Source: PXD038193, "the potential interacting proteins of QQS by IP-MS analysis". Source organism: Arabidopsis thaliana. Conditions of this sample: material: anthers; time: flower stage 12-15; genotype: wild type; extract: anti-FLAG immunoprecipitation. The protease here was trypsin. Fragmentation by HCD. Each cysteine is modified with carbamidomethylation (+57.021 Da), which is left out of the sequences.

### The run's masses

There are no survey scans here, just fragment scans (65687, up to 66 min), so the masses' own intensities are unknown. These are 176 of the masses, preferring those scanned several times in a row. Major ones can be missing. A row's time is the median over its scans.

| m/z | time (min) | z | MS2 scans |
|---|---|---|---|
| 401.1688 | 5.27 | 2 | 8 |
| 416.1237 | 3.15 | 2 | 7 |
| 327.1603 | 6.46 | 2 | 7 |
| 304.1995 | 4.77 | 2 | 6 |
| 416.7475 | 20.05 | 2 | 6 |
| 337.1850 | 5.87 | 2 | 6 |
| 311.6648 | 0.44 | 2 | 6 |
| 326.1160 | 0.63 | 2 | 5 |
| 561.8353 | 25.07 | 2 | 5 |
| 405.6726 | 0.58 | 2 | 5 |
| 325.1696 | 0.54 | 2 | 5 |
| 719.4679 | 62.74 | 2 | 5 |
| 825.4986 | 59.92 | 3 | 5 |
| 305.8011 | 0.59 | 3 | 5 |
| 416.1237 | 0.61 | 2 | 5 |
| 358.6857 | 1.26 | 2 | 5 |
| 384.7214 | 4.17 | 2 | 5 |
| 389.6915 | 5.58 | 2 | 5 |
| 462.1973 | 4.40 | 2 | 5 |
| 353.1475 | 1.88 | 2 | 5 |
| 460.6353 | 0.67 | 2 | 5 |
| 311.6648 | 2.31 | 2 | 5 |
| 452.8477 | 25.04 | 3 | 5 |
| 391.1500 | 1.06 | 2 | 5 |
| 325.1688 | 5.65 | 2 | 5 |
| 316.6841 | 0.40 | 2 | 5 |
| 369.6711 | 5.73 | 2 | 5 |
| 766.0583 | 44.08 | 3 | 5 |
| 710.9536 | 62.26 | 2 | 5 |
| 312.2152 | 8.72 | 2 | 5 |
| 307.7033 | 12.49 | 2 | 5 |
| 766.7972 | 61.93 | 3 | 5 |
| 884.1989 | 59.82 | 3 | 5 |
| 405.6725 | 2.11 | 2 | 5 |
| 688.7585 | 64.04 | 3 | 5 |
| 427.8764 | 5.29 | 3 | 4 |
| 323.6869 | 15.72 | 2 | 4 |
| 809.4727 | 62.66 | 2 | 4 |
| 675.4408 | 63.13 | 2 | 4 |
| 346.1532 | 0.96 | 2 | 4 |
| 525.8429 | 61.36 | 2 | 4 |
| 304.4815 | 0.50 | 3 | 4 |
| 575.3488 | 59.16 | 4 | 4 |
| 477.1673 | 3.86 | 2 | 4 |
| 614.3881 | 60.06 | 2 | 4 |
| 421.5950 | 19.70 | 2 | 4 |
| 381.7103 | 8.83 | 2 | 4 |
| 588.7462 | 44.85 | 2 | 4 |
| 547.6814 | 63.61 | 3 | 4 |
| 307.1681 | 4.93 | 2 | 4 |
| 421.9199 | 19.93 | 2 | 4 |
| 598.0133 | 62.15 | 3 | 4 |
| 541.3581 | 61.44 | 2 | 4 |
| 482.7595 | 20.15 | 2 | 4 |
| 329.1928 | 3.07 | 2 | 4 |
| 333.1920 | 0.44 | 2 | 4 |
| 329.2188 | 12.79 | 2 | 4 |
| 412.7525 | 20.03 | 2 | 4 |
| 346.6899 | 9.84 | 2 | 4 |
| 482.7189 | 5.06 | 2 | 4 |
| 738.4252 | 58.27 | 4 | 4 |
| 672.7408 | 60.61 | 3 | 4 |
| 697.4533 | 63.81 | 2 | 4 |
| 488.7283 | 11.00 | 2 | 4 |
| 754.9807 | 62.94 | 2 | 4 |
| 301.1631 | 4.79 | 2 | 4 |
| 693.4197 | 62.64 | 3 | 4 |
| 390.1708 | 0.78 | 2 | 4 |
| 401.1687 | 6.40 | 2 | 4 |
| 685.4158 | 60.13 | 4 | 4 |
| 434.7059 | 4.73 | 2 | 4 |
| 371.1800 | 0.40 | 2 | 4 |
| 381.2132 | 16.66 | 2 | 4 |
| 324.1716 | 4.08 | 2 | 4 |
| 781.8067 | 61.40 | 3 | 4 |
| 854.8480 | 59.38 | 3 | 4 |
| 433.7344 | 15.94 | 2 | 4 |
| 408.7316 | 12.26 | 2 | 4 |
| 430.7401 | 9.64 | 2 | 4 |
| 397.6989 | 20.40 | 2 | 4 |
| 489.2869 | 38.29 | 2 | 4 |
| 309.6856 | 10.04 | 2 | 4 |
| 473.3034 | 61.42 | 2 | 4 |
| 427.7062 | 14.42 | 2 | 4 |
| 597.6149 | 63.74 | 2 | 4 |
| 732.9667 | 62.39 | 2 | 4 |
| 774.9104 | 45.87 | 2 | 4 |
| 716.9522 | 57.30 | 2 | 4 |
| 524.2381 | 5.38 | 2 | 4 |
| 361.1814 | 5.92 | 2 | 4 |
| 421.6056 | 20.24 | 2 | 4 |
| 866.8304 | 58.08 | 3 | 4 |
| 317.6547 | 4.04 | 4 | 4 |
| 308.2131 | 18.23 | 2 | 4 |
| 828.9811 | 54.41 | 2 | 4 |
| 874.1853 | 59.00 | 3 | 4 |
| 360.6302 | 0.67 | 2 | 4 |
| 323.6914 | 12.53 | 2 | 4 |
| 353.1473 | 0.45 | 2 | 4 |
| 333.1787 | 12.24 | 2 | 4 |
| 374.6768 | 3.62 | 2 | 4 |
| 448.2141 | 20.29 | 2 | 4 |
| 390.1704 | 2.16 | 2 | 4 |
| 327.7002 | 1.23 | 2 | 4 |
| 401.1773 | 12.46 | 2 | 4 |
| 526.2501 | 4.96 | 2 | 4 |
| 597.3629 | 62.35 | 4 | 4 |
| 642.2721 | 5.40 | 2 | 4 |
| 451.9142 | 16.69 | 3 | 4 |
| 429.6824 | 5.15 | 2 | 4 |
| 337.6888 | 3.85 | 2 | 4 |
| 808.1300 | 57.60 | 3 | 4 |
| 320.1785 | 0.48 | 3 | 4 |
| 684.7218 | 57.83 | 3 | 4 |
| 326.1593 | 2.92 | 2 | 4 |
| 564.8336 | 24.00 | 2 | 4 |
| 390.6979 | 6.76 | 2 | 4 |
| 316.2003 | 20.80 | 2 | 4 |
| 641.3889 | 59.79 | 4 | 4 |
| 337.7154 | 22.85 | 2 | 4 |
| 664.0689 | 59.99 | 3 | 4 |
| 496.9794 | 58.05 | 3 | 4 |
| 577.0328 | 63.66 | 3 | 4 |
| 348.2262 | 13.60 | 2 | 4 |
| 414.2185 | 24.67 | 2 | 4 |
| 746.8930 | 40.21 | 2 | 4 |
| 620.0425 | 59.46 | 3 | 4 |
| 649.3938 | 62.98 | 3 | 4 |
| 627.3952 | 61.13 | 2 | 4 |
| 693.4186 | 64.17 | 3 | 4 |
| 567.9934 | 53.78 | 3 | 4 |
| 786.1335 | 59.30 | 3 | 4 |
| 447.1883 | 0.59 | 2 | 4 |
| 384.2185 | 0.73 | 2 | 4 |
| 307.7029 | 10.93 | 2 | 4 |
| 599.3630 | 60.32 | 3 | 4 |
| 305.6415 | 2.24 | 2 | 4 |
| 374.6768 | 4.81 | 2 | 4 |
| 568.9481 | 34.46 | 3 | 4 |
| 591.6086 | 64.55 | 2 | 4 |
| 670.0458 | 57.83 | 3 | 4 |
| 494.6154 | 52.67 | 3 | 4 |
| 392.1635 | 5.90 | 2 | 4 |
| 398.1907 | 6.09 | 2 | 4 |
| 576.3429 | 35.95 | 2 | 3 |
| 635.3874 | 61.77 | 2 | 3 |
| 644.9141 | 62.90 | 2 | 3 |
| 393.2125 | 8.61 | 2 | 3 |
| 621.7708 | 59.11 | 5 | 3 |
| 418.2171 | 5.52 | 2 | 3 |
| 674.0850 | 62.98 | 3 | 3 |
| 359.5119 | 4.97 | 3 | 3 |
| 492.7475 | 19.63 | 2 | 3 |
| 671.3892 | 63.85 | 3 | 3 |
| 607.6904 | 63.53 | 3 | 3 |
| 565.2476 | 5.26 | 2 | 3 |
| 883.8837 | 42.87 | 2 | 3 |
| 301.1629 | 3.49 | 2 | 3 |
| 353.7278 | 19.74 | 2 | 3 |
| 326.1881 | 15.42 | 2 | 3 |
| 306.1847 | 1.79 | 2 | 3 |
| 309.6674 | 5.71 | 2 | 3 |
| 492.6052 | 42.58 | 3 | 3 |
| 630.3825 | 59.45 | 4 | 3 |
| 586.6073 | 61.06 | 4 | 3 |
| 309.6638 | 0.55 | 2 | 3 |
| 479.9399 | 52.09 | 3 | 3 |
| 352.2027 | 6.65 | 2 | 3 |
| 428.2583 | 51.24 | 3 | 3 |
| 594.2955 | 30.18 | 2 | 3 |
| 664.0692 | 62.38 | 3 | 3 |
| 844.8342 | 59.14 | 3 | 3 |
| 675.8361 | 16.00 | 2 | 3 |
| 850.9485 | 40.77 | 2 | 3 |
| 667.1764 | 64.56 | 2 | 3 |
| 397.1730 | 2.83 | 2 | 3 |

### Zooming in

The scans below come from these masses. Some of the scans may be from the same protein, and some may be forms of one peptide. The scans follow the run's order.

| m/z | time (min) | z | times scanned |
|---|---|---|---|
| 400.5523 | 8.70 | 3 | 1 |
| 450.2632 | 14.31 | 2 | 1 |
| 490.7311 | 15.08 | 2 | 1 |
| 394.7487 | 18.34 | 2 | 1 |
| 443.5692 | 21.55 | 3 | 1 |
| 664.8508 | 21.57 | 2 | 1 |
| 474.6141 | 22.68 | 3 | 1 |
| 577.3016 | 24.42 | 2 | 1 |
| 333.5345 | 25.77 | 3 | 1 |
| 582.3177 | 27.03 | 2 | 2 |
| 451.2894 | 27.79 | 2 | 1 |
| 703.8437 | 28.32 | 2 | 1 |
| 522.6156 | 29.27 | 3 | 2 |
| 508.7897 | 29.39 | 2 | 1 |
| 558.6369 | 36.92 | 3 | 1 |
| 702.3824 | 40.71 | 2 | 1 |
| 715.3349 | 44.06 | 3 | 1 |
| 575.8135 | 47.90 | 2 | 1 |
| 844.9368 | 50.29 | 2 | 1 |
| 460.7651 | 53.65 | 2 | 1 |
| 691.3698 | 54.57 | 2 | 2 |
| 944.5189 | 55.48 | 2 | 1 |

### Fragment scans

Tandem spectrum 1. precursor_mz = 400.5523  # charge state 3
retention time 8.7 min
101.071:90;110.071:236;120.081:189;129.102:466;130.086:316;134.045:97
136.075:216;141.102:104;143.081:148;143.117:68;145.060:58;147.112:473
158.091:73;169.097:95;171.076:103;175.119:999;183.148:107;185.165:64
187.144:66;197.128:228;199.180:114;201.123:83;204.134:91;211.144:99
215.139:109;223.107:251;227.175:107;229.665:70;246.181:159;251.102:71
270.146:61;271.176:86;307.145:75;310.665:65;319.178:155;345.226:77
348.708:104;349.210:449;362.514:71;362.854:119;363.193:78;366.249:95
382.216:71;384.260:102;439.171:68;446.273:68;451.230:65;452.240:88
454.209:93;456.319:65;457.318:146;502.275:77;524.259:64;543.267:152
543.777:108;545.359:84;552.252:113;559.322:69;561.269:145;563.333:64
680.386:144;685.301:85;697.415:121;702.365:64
Assigned peaks:
ion	m/z
y(1)	147.112
y(2)	204.134
y(5)	561.269
b(2)	211.144
y(1)-H2O	129.102
y(1)-NH3	130.086
y(8)-NH3++	451.230
a(2)	183.148
Imm-Q	101.071
Candidates, best first:
  LPATQKPMEGK: 99%

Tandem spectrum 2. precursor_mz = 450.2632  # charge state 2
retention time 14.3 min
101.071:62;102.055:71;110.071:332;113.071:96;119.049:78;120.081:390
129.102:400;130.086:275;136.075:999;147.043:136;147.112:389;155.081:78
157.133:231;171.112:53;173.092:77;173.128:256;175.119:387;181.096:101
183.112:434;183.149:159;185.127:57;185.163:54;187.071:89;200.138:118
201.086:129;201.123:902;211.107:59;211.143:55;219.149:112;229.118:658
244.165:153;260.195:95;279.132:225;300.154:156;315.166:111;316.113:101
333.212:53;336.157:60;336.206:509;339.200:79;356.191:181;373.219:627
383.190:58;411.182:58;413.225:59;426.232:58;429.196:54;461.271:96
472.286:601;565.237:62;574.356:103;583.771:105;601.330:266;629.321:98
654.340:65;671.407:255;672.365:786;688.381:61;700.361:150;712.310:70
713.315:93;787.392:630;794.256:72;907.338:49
Assigned peaks:
ion	m/z
y(1)	147.112
y(3)	333.212
y(4)	461.271
y(5)	574.356
y(6)	671.407
y(6)++	336.206
b(2)	229.118
b(6)	654.340
y(1)-H2O	129.102
y(1)-NH3	130.086
b(2)-H2O	211.107
a(1)	102.055
a(2)	201.123
int(QSV)	315.166
int(PIQ)	339.200
int(PIQS)	426.232
Imm-Q	101.071
Candidates, best first:
  EVPIQSVK: 99%

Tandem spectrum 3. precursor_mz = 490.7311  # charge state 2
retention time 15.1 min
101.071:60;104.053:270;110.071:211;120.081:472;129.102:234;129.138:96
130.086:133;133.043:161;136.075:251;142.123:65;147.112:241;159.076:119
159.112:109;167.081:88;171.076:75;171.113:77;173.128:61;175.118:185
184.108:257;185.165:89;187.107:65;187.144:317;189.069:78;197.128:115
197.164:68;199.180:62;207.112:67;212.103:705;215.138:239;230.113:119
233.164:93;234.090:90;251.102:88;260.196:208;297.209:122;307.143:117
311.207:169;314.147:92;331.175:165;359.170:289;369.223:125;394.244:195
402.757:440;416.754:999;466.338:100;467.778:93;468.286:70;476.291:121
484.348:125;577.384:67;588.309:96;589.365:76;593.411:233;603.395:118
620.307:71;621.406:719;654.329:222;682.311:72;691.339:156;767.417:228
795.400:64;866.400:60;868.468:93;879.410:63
Assigned peaks:
ion	m/z
y(1)	147.112
y(2)	307.143
y(5)	620.307
y(6)	691.339
y(8)	879.410
b(2)	159.076
y(1)-H2O	129.102
y(1)-NH3	130.086
Imm-M	104.053
Imm-C(cam)	133.043
Candidates, best first:
  TGMAEALCK: 90%

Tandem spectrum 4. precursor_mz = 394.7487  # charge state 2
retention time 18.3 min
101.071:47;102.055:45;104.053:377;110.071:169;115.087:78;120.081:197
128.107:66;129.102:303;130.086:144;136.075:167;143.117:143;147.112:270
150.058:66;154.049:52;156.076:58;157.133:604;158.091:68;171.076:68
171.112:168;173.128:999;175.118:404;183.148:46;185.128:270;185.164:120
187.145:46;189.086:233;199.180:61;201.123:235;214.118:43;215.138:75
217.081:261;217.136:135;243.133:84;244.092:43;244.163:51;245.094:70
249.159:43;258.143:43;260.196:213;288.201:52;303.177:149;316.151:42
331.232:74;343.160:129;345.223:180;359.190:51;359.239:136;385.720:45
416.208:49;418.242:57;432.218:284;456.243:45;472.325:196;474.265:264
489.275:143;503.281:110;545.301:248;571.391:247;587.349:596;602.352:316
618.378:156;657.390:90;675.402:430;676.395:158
Assigned peaks:
ion	m/z
y(1)	147.112
y(2)	260.196
y(3)	331.232
y(6)	618.378
y(7)	675.402
b(2)	171.112
b(3)	258.143
y(1)-H2O	129.102
y(1)-NH3	130.086
y(7)-H2O	657.390
a(2)	143.117
Candidates, best first:
  LGSSLALK: 99%

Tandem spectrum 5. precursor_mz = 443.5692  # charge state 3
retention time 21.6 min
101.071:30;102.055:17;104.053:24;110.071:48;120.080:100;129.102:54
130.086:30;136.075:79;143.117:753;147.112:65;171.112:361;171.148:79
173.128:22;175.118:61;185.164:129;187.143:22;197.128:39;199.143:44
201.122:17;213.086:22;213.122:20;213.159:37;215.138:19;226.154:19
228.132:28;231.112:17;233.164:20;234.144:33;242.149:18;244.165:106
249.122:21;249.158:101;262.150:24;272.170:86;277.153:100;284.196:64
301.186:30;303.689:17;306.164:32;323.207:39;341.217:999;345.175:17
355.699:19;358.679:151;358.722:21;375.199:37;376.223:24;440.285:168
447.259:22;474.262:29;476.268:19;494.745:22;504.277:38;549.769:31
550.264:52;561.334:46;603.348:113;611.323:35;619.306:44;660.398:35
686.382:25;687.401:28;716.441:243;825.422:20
Assigned peaks:
ion	m/z
y(1)	175.118
y(3)	375.199
y(4)	474.262
y(5)	611.323
y(5)++	306.164
y(6)++	355.699
y(7)	825.422
y(8)++	494.745
b(2)	213.159
b(3)	341.217
b(4)	504.277
b(5)	619.306
y(9)-H2O++	549.769
y(9)-NH3++	550.264
b(3)-H2O	323.207
a(2)	185.164
Imm-Q	101.071
Imm-E	102.055
Imm-H	110.071
Imm-Y	136.075
Candidates, best first:
  VLQYDVHVAER: 99%

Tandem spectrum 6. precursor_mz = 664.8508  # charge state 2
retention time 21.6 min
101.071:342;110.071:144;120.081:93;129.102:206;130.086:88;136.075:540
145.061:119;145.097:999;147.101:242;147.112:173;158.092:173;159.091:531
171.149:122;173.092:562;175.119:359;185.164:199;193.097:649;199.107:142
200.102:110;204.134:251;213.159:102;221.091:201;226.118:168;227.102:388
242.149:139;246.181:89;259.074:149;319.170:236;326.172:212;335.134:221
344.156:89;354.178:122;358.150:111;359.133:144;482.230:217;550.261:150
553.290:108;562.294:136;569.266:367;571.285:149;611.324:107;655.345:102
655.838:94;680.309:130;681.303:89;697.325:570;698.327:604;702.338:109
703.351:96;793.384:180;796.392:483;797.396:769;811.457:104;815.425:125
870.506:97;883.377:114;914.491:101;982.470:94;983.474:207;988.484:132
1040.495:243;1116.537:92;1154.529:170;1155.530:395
Same neutral mass as scan 5, at another charge and at about the same time. Shared peaks include scan 5's b(2), y(1) and y(5).
Assigned peaks:
ion	m/z
y(1)	175.119
y(5)	611.324
y(8)	988.484
y(9)	1116.537
b(2)	213.159
y(1)-NH3	158.092
y(9)-NH3++	550.261
a(2)	185.164
prec-H2O++	655.838
Imm-Q	101.071
Imm-H	110.071
Imm-Y	136.075
Candidates, best first:
  VLQYDVHVAER: 90%

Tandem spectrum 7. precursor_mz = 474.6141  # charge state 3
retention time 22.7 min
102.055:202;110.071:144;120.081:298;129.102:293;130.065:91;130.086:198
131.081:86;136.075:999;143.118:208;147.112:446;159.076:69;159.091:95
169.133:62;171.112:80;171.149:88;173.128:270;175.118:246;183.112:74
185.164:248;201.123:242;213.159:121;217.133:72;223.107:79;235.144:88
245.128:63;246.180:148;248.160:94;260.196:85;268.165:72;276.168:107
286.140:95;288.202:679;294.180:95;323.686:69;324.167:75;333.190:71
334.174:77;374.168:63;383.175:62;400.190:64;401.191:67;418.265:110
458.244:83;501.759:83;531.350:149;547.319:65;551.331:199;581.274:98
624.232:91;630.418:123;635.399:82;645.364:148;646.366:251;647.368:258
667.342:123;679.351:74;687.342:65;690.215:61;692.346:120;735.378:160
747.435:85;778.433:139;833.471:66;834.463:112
Assigned peaks:
ion	m/z
y(1)	147.112
y(2)	246.180
y(4)	418.265
y(5)	531.350
y(6)	630.418
b(7)	692.346
y(1)-H2O	129.102
y(1)-NH3	130.086
y(4)-NH3++	201.123
y(13)-H2O++	645.364
Imm-H	110.071
Candidates, best first:
  LQHANGAVVLATVK isolated at M+1: 90%

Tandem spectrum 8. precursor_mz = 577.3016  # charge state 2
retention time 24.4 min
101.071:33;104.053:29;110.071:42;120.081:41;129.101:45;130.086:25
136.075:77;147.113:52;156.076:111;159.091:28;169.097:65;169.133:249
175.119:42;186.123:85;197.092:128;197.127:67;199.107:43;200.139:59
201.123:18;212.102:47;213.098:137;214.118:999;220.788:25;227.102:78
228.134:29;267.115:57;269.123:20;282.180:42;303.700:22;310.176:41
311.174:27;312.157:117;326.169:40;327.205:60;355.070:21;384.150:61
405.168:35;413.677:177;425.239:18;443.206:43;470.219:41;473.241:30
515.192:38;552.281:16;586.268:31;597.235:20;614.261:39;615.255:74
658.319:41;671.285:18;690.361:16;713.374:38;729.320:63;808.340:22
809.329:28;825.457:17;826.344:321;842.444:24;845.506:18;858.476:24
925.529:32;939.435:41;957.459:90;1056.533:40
Assigned peaks:
ion	m/z
y(1)	147.113
y(2)	310.176
y(3)	473.241
y(5)	658.319
y(7)	842.444
y(8)	957.459
y(9)	1056.533
b(2)	197.127
b(3)	312.157
b(4)	425.239
y(1)-H2O	129.101
y(1)-NH3	130.086
a(2)	169.133
Imm-Q	101.071
Imm-Y	136.075
Candidates, best first:
  PVDLAGQYYK: 99%

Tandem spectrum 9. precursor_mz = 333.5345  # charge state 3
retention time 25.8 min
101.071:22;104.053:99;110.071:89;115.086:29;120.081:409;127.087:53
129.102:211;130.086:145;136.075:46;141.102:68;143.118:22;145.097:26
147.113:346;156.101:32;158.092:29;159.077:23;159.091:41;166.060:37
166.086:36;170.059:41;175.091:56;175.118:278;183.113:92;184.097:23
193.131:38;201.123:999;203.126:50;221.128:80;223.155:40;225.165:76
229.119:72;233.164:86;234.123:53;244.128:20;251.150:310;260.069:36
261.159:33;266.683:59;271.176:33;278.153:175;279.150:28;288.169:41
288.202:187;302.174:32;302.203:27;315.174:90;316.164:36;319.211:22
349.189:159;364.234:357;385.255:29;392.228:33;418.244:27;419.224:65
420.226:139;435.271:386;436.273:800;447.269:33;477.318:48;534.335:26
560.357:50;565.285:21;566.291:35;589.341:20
Assigned peaks:
ion	m/z
y(1)	147.113
y(2)	278.153
y(3)	349.189
y(4)	420.226
b(2)	251.150
b(3)	364.234
b(4)	477.318
y(1)-H2O	129.102
y(1)-NH3	130.086
b(5)-H2O	560.357
a(2)	223.155
int(TAA)	244.128
Imm-M	104.053
Imm-H	110.071
Candidates, best first:
  LHLLTAAMK isolated at M+1: 99%

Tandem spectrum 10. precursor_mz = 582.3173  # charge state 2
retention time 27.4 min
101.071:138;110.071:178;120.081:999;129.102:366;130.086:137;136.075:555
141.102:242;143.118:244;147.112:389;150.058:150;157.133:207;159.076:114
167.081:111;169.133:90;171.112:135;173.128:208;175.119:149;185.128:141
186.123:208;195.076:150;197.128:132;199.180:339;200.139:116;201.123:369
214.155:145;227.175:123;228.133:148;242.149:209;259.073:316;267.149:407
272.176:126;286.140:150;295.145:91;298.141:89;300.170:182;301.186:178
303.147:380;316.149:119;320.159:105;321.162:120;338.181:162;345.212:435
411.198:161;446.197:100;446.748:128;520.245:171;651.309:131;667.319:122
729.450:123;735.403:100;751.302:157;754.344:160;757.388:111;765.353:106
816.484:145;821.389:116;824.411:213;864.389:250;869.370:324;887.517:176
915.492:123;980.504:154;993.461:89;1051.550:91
Assigned peaks:
ion	m/z
y(1)	147.112
y(3)	345.212
y(6)	735.403
b(2)	201.123
b(3)	316.149
y(1)-H2O	129.102
y(1)-NH3	130.086
b(3)-H2O	298.141
a(2)	173.128
Imm-Y	136.075
Candidates, best first:
  LSDINYIPTK: 99%

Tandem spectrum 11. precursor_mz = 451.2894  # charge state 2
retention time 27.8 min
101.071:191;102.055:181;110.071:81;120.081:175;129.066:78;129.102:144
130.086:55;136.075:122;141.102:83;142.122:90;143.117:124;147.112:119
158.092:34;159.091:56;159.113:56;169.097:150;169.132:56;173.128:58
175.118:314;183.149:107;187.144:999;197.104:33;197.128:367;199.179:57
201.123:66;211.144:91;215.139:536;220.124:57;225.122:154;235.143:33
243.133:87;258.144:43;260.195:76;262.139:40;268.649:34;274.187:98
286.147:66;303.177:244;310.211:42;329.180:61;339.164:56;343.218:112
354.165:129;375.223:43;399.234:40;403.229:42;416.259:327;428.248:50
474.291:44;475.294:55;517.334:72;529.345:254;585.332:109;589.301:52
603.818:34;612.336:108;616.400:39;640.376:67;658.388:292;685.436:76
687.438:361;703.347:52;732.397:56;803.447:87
Assigned peaks:
ion	m/z
y(1)	147.112
y(2)	260.195
y(5)	517.334
y(6)	616.400
y(7)	687.438
b(2)	215.139
y(1)-H2O	129.102
y(1)-NH3	130.086
b(2)-H2O	197.128
a(2)	187.144
int(VTG)	258.144
int(AVTG)	329.180
Candidates, best first:
  TIAVTGVLK: 98%

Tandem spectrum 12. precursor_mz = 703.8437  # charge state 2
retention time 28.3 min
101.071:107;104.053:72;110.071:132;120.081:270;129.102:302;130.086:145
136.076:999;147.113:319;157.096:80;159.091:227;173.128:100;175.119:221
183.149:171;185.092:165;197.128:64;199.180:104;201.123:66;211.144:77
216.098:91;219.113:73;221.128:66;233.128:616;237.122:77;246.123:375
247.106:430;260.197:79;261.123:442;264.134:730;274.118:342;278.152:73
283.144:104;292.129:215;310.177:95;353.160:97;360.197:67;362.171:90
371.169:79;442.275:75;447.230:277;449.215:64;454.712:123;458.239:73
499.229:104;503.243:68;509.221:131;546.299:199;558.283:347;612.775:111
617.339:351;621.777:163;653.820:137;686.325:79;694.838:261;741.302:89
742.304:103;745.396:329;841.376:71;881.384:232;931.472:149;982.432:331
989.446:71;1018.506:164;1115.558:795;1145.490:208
Assigned peaks:
ion	m/z
y(1)	175.119
y(3)	360.197
y(4)	447.230
y(5)	546.299
y(6)	617.339
y(7)	745.396
y(8)	931.472
y(9)	1018.506
y(10)	1115.558
y(10)++	558.283
b(2)	292.129
b(2)-H2O	274.118
b(3)-H2O	371.169
a(1)	101.071
a(2)	264.134
prec-H2O++	694.838
int(PS-CO)	157.096
int(PS)	185.092
int(PSWQ)	499.229
Imm-Y	136.076
Imm-W	159.091
Candidates, best first:
  QYPSWQAVSANR: 99%
Likely also present: YPYTGSLDCAMK, charge 2, m/z 703.31; its peaks: y(1) 147.113, b(2) 261.123, y(2) 278.152, y(4) 509.221, y(8) 881.384, y(9) 982.432, y(10) 1145.490

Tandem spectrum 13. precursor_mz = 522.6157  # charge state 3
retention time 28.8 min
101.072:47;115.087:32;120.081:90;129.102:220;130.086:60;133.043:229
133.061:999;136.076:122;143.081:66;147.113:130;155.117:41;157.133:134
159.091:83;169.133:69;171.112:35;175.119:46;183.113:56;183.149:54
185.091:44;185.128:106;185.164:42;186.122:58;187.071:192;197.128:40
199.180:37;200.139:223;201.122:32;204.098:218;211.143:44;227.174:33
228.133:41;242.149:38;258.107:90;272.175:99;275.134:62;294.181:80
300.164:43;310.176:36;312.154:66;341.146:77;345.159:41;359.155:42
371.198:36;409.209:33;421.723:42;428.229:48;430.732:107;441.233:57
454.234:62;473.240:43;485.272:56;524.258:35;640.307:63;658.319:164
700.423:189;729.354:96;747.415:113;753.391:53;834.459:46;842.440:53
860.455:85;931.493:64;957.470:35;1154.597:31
Compared with scan 8, the neutral mass is about 412.24 Da heavier. Shared peaks include scan 8's y(1), y(2), y(3), y(5), y(7) and y(8).
Assigned peaks:
ion	m/z
y(1)	147.113
y(2)	310.176
y(3)	473.240
y(5)	658.319
y(6)	729.354
y(7)	842.440
y(7)++	421.723
y(8)	957.470
b(2)	228.133
y(1)-H2O	129.102
y(1)-NH3	130.086
a(2)	200.139
Imm-Q	101.072
Imm-Y	136.076
Candidates, best first:
  NLGKPVDLAGQYYK: 99%

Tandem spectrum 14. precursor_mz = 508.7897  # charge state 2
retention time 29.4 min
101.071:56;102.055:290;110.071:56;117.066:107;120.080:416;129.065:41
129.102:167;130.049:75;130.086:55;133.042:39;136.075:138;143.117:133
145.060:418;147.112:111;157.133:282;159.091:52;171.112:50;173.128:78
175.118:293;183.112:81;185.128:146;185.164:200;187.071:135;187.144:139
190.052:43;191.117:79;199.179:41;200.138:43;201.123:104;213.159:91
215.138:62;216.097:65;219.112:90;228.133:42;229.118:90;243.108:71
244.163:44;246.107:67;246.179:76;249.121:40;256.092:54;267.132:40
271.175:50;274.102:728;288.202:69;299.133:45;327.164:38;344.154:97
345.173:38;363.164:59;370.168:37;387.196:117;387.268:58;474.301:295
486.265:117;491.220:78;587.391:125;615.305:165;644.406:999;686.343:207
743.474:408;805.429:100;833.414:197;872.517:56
Assigned peaks:
ion	m/z
y(1)	175.118
y(2)	288.202
y(3)	387.268
y(4)	474.301
y(5)	587.391
y(6)	644.406
y(7)	743.474
y(8)	872.517
b(2)	145.060
b(3)	274.102
y(2)-NH3	271.175
b(3)-H2O	256.092
a(2)	117.066
a(3)	246.107
int(GL-CO)	143.117
int(GL)	171.112
int(LS-CO)	173.128
int(LS-H2O)	183.112
int(VL-CO)	185.164
int(GE)	187.071
int(LS)	201.123
int(VL)	213.159
int(EV)	229.118
Imm-E	102.055
Candidates, best first:
  SGEVGLSVLR: 99%

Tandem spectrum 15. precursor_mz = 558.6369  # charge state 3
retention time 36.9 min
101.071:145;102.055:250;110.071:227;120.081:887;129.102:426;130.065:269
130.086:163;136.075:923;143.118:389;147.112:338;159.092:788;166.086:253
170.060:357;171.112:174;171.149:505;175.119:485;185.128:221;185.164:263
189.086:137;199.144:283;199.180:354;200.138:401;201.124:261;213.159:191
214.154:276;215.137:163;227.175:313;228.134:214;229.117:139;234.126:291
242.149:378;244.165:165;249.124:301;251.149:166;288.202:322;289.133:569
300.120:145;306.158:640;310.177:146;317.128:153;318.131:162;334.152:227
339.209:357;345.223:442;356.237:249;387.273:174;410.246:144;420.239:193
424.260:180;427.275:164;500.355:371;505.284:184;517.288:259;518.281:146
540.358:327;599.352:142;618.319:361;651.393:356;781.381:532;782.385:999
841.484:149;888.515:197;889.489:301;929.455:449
Assigned peaks:
ion	m/z
y(1)	147.112
y(4)	517.288
y(8)	889.489
b(2)	199.144
y(1)-H2O	129.102
y(1)-NH3	130.086
b(3)-H2O	310.177
a(2)	171.149
Imm-Q	101.071
Imm-E	102.055
Candidates, best first:
  VVEGAVTETSALLEQK: 90%

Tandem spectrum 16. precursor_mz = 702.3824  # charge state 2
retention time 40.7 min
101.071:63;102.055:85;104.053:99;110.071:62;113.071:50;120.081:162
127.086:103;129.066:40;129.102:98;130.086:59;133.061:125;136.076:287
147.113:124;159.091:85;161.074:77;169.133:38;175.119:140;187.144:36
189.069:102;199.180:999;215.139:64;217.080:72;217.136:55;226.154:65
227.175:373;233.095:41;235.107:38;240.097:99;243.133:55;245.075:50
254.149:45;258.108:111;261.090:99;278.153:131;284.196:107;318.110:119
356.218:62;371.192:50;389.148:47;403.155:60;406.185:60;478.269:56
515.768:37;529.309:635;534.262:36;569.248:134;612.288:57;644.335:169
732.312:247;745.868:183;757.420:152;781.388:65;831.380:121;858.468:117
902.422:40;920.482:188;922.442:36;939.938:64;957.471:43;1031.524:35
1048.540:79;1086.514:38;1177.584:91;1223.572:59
Assigned peaks:
ion	m/z
y(1)	175.119
y(5)	529.309
y(6)	644.335
y(7)	757.420
y(8)	920.482
y(9)	1048.540
y(10)	1177.584
b(2)	227.175
b(3)	356.218
y(9)-NH3	1031.524
y(9)-H2O++	515.768
a(2)	199.180
int(LE-CO)	215.139
int(EQ-H2O)	240.097
int(LE)	243.133
int(EQ)	258.108
int(LEQ)	371.192
Imm-Q	101.071
Imm-E	102.055
Imm-Y	136.076
Candidates, best first:
  LLEQYLDPSAVR: 99%

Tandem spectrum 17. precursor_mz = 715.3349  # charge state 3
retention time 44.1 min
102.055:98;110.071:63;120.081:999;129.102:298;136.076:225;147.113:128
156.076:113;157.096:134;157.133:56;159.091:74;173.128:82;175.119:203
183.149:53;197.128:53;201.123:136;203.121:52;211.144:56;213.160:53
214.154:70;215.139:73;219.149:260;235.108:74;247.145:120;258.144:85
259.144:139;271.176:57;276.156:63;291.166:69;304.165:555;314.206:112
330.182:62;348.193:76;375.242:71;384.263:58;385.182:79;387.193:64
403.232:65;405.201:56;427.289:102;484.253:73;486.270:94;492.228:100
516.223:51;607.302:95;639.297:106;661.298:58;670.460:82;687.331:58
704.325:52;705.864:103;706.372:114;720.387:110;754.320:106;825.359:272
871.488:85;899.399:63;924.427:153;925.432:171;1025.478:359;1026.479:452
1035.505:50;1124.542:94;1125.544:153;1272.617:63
Assigned peaks:
ion	m/z
y(1)	147.113
y(6)	607.302
y(7)	720.387
y(1)-H2O	129.102
y(2)-NH3	201.123
a(1)	102.055
Imm-Y	136.076
Candidates, best first:
  ESEPSNYLTECIINTSSAK isolated at M+1: 60%
  none of these: 40%

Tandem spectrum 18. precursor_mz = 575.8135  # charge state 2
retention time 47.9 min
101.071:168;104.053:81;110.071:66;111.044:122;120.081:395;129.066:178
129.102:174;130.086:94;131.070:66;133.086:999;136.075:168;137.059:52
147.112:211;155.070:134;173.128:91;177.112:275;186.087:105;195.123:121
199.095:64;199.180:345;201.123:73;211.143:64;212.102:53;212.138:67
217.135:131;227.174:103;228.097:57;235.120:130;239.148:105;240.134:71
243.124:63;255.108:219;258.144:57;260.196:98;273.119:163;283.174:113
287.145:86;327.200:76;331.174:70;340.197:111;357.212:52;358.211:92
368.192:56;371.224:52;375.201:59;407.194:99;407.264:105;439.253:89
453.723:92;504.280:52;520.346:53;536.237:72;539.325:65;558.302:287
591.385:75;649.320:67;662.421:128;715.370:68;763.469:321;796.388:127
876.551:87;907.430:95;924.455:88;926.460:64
Assigned peaks:
ion	m/z
y(1)	147.112
y(3)	407.194
y(4)	536.237
y(5)	649.320
y(6)	796.388
y(7)	924.455
b(2)	227.174
y(1)-H2O	129.102
y(1)-NH3	130.086
y(2)-H2O	258.144
y(7)-H2O++	453.723
a(2)	199.180
Imm-Q	101.071
Imm-M	104.053
Imm-F	120.081
Candidates, best first:
  LLQFLEMEK: 99%
Likely also present: AGGSITAALFLK, charge 2, m/z 574.84; its peaks: b(2) 129.066, b(3) 186.087, y(2) 260.196, b(4) 273.119, y(3) 407.264, y(4) 520.346, y(5) 591.385, y(6) 662.421, y(7) 763.469, y(8) 876.551

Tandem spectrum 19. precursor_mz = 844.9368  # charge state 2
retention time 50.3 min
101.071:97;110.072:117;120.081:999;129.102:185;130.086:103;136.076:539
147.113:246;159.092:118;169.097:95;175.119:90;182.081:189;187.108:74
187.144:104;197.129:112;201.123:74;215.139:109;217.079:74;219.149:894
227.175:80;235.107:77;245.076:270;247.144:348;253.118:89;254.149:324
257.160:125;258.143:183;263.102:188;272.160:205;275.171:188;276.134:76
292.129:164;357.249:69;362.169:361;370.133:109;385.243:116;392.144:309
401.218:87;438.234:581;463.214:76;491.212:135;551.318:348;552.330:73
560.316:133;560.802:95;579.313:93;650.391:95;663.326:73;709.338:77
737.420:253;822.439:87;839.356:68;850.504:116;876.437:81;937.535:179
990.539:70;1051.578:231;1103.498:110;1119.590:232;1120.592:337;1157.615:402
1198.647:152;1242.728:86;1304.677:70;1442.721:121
Assigned peaks:
ion	m/z
y(1)	147.113
y(2)	275.171
y(3)	438.234
y(4)	551.318
y(5)	650.391
y(6)	737.420
y(7)	850.504
y(8)	937.535
y(9)	1051.578
y(10)	1198.647
y(12)	1442.721
b(2)	247.144
b(3)	362.169
b(4)	491.212
b(7)	839.356
y(1)-H2O	129.102
y(1)-NH3	130.086
y(2)-H2O	257.160
y(2)-NH3	258.143
a(2)	219.149
int(SV-H2O)	169.097
int(SV)	187.108
int(SL)	201.123
int(FD-CO)	235.107
int(DE)	245.076
int(FD)	263.102
int(YQ)	292.129
int(FDE)	392.144
Imm-Q	101.071
Imm-F	120.081
Imm-Y	136.076
Candidates, best first:
  VFDEFNSLSVIYQK: 90%

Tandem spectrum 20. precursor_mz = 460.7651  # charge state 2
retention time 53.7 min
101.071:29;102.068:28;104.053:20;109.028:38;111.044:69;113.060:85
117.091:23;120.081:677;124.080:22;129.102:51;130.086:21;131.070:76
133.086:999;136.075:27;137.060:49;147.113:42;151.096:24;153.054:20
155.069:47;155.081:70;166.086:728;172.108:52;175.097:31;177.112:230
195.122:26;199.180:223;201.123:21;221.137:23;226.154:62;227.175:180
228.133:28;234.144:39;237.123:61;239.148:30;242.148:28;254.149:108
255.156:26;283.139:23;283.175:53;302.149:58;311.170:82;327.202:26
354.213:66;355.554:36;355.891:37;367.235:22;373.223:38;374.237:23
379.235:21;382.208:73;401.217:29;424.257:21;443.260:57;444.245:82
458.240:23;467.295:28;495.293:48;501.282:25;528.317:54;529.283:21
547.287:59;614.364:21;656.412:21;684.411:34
Assigned peaks:
ion	m/z
y(1)	166.086
y(2)	237.123
y(6)	547.287
b(2)	227.175
b(5)	528.317
b(7)	684.411
a(2)	199.180
a(7)	656.412
int(VGA)	228.133
int(PGV)	254.149
int(FPG)	302.149
int(PGVG)	311.170
int(PGVGA)	382.208
int(FPGV)	401.217
Imm-F	120.081
Candidates, best first:
  LIFPGVGAF: 98%

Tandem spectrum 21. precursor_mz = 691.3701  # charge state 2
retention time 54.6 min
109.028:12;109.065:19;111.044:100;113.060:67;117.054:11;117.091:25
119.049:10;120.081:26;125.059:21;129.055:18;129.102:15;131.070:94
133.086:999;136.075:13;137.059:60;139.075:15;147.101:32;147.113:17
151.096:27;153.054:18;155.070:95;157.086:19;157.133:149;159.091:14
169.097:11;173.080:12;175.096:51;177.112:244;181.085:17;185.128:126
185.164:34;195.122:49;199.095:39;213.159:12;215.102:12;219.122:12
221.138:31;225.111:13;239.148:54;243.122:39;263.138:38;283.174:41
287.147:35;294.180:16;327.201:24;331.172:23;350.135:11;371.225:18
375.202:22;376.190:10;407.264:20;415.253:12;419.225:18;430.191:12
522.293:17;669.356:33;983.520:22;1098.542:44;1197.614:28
Assigned peaks:
ion	m/z
y(1)	147.113
y(2)	294.180
y(3)	407.264
y(4)	522.293
y(5)	669.356
y(8)	983.520
y(9)	1098.542
y(10)	1197.614
b(2)	185.128
y(1)-H2O	129.102
a(2)	157.133
Imm-F	120.081
Candidates, best first:
  ALVDSNIFDLFK: 99%

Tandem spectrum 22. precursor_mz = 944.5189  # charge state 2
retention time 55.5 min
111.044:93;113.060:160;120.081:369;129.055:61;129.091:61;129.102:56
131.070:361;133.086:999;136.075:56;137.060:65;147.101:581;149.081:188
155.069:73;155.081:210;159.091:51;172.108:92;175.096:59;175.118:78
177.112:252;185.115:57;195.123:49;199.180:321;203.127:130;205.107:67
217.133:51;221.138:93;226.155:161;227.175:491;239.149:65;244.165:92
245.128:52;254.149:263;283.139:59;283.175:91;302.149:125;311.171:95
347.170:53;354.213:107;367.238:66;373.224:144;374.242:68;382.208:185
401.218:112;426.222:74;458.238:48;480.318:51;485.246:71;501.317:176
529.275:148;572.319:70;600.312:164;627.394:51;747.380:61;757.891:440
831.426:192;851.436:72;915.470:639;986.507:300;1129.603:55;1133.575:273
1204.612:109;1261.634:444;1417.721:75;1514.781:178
Relative to scan 20, this peptide measures about 967.51 Da heavier. Shared peaks include scan 20's b(2). Shifted by that mass: that scan's y(1) to 1133.575 (y(10) here), y(2) to 1204.612 (y(11) here), y(6) to 1514.781 (y(15) here).
Assigned peaks:
ion	m/z
y(1)	175.118
y(4)	501.317
y(6)	747.380
y(8)	915.470
y(9)	986.507
y(10)	1133.575
y(11)	1204.612
y(12)	1261.634
y(14)	1417.721
y(15)	1514.781
y(15)++	757.891
y(16)++	831.426
b(2)	227.175
b(3)	374.242
y(9)-NH3++	485.246
a(2)	199.180
int(PG)	155.081
int(FP-CO)	217.133
int(FP)	245.128
int(PGV)	254.149
int(FPG)	302.149
int(PGVG)	311.171
int(GAFA)	347.170
int(PGVGA)	382.208
int(FPGV)	401.218
int(PGVGAF)	529.275
Imm-F	120.081
Candidates, best first:
  LIFPGVGAFAPAMDVLNR: 90%

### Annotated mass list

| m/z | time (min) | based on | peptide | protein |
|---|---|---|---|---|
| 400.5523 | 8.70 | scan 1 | LPATQKPMEGK | HISN4 |
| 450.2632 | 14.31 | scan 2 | EVPIQSVK | HISN4 |
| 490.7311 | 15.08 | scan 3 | TGMAEALCK | HISN4 |
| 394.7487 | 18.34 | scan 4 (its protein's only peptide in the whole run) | LGSSLALK | At1g18720/F6A14_17 (Q9M9U3) (rests on one peptide) |
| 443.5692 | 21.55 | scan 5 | VLQYDVHVAER | BETAA-AD |
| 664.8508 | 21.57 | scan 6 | VLQYDVHVAER | BETAA-AD |
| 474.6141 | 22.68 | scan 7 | LQHANGAVVLATVK isolated at M+1 | BETAA-AD |
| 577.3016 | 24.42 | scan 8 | PVDLAGQYYK | HISN4 |
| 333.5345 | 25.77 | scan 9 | LHLLTAAMK isolated at M+1 | BETAA-AD |
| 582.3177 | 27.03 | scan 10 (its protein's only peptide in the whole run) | LSDINYIPTK | GPA1 (rests on one peptide) |
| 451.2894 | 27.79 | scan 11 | TIAVTGVLK | BETAA-AD |
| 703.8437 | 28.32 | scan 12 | QYPSWQAVSANR | Survival protein SurE-like phosphatase/nucleotidase domain-containing protein (A0A178WAH4) |
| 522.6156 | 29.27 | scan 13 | NLGKPVDLAGQYYK | HISN4 |
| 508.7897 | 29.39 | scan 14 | SGEVGLSVLR | HISN4 |
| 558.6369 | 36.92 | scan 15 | VVEGAVTETSALLEQK | ALDH3H1 |
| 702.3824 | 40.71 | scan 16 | LLEQYLDPSAVR | ALDH3H1 |
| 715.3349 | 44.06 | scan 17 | ESEPSNYLTECIINTSSAK isolated at M+1 (uncertain) | BETAA-AD, if the peptide is right |
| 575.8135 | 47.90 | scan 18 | LLQFLEMEK | BETAA-AD |
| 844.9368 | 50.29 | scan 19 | VFDEFNSLSVIYQK | BETAA-AD |
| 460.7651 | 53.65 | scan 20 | LIFPGVGAF | HISN4 |
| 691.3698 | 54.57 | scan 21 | ALVDSNIFDLFK | ALDH3H1 |
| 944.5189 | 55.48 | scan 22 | LIFPGVGAFAPAMDVLNR | HISN4 |

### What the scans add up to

- Scans 1, 2, 3, 8, 13, 14, 20 and 22: 8 peptides of Imidazole glycerol phosphate synthase hisHF, chloroplastic (HISN4, Q9SZ30). These scans cover residues 103-129, 250-259, 266-276, 319-332 and 573-580 of its 592 residues.
- Scans 5, 6, 7, 9, 11, 18 and 19: 6 peptides of Beta-adaptin-like protein A (BETAA-AD, Q9LDK9). These scans cover residues 153-161, 270-283, 414-422, 503-511, 549-559 and 583-596 of its 841 residues. Scan 17 may belong here too.
- Scans 15, 16 and 21: 3 peptides of Aldehyde dehydrogenase family 3 member H1 (ALDH3H1, Q70DU8). These scans cover residues 161-188 and 467-478 of its 484 residues.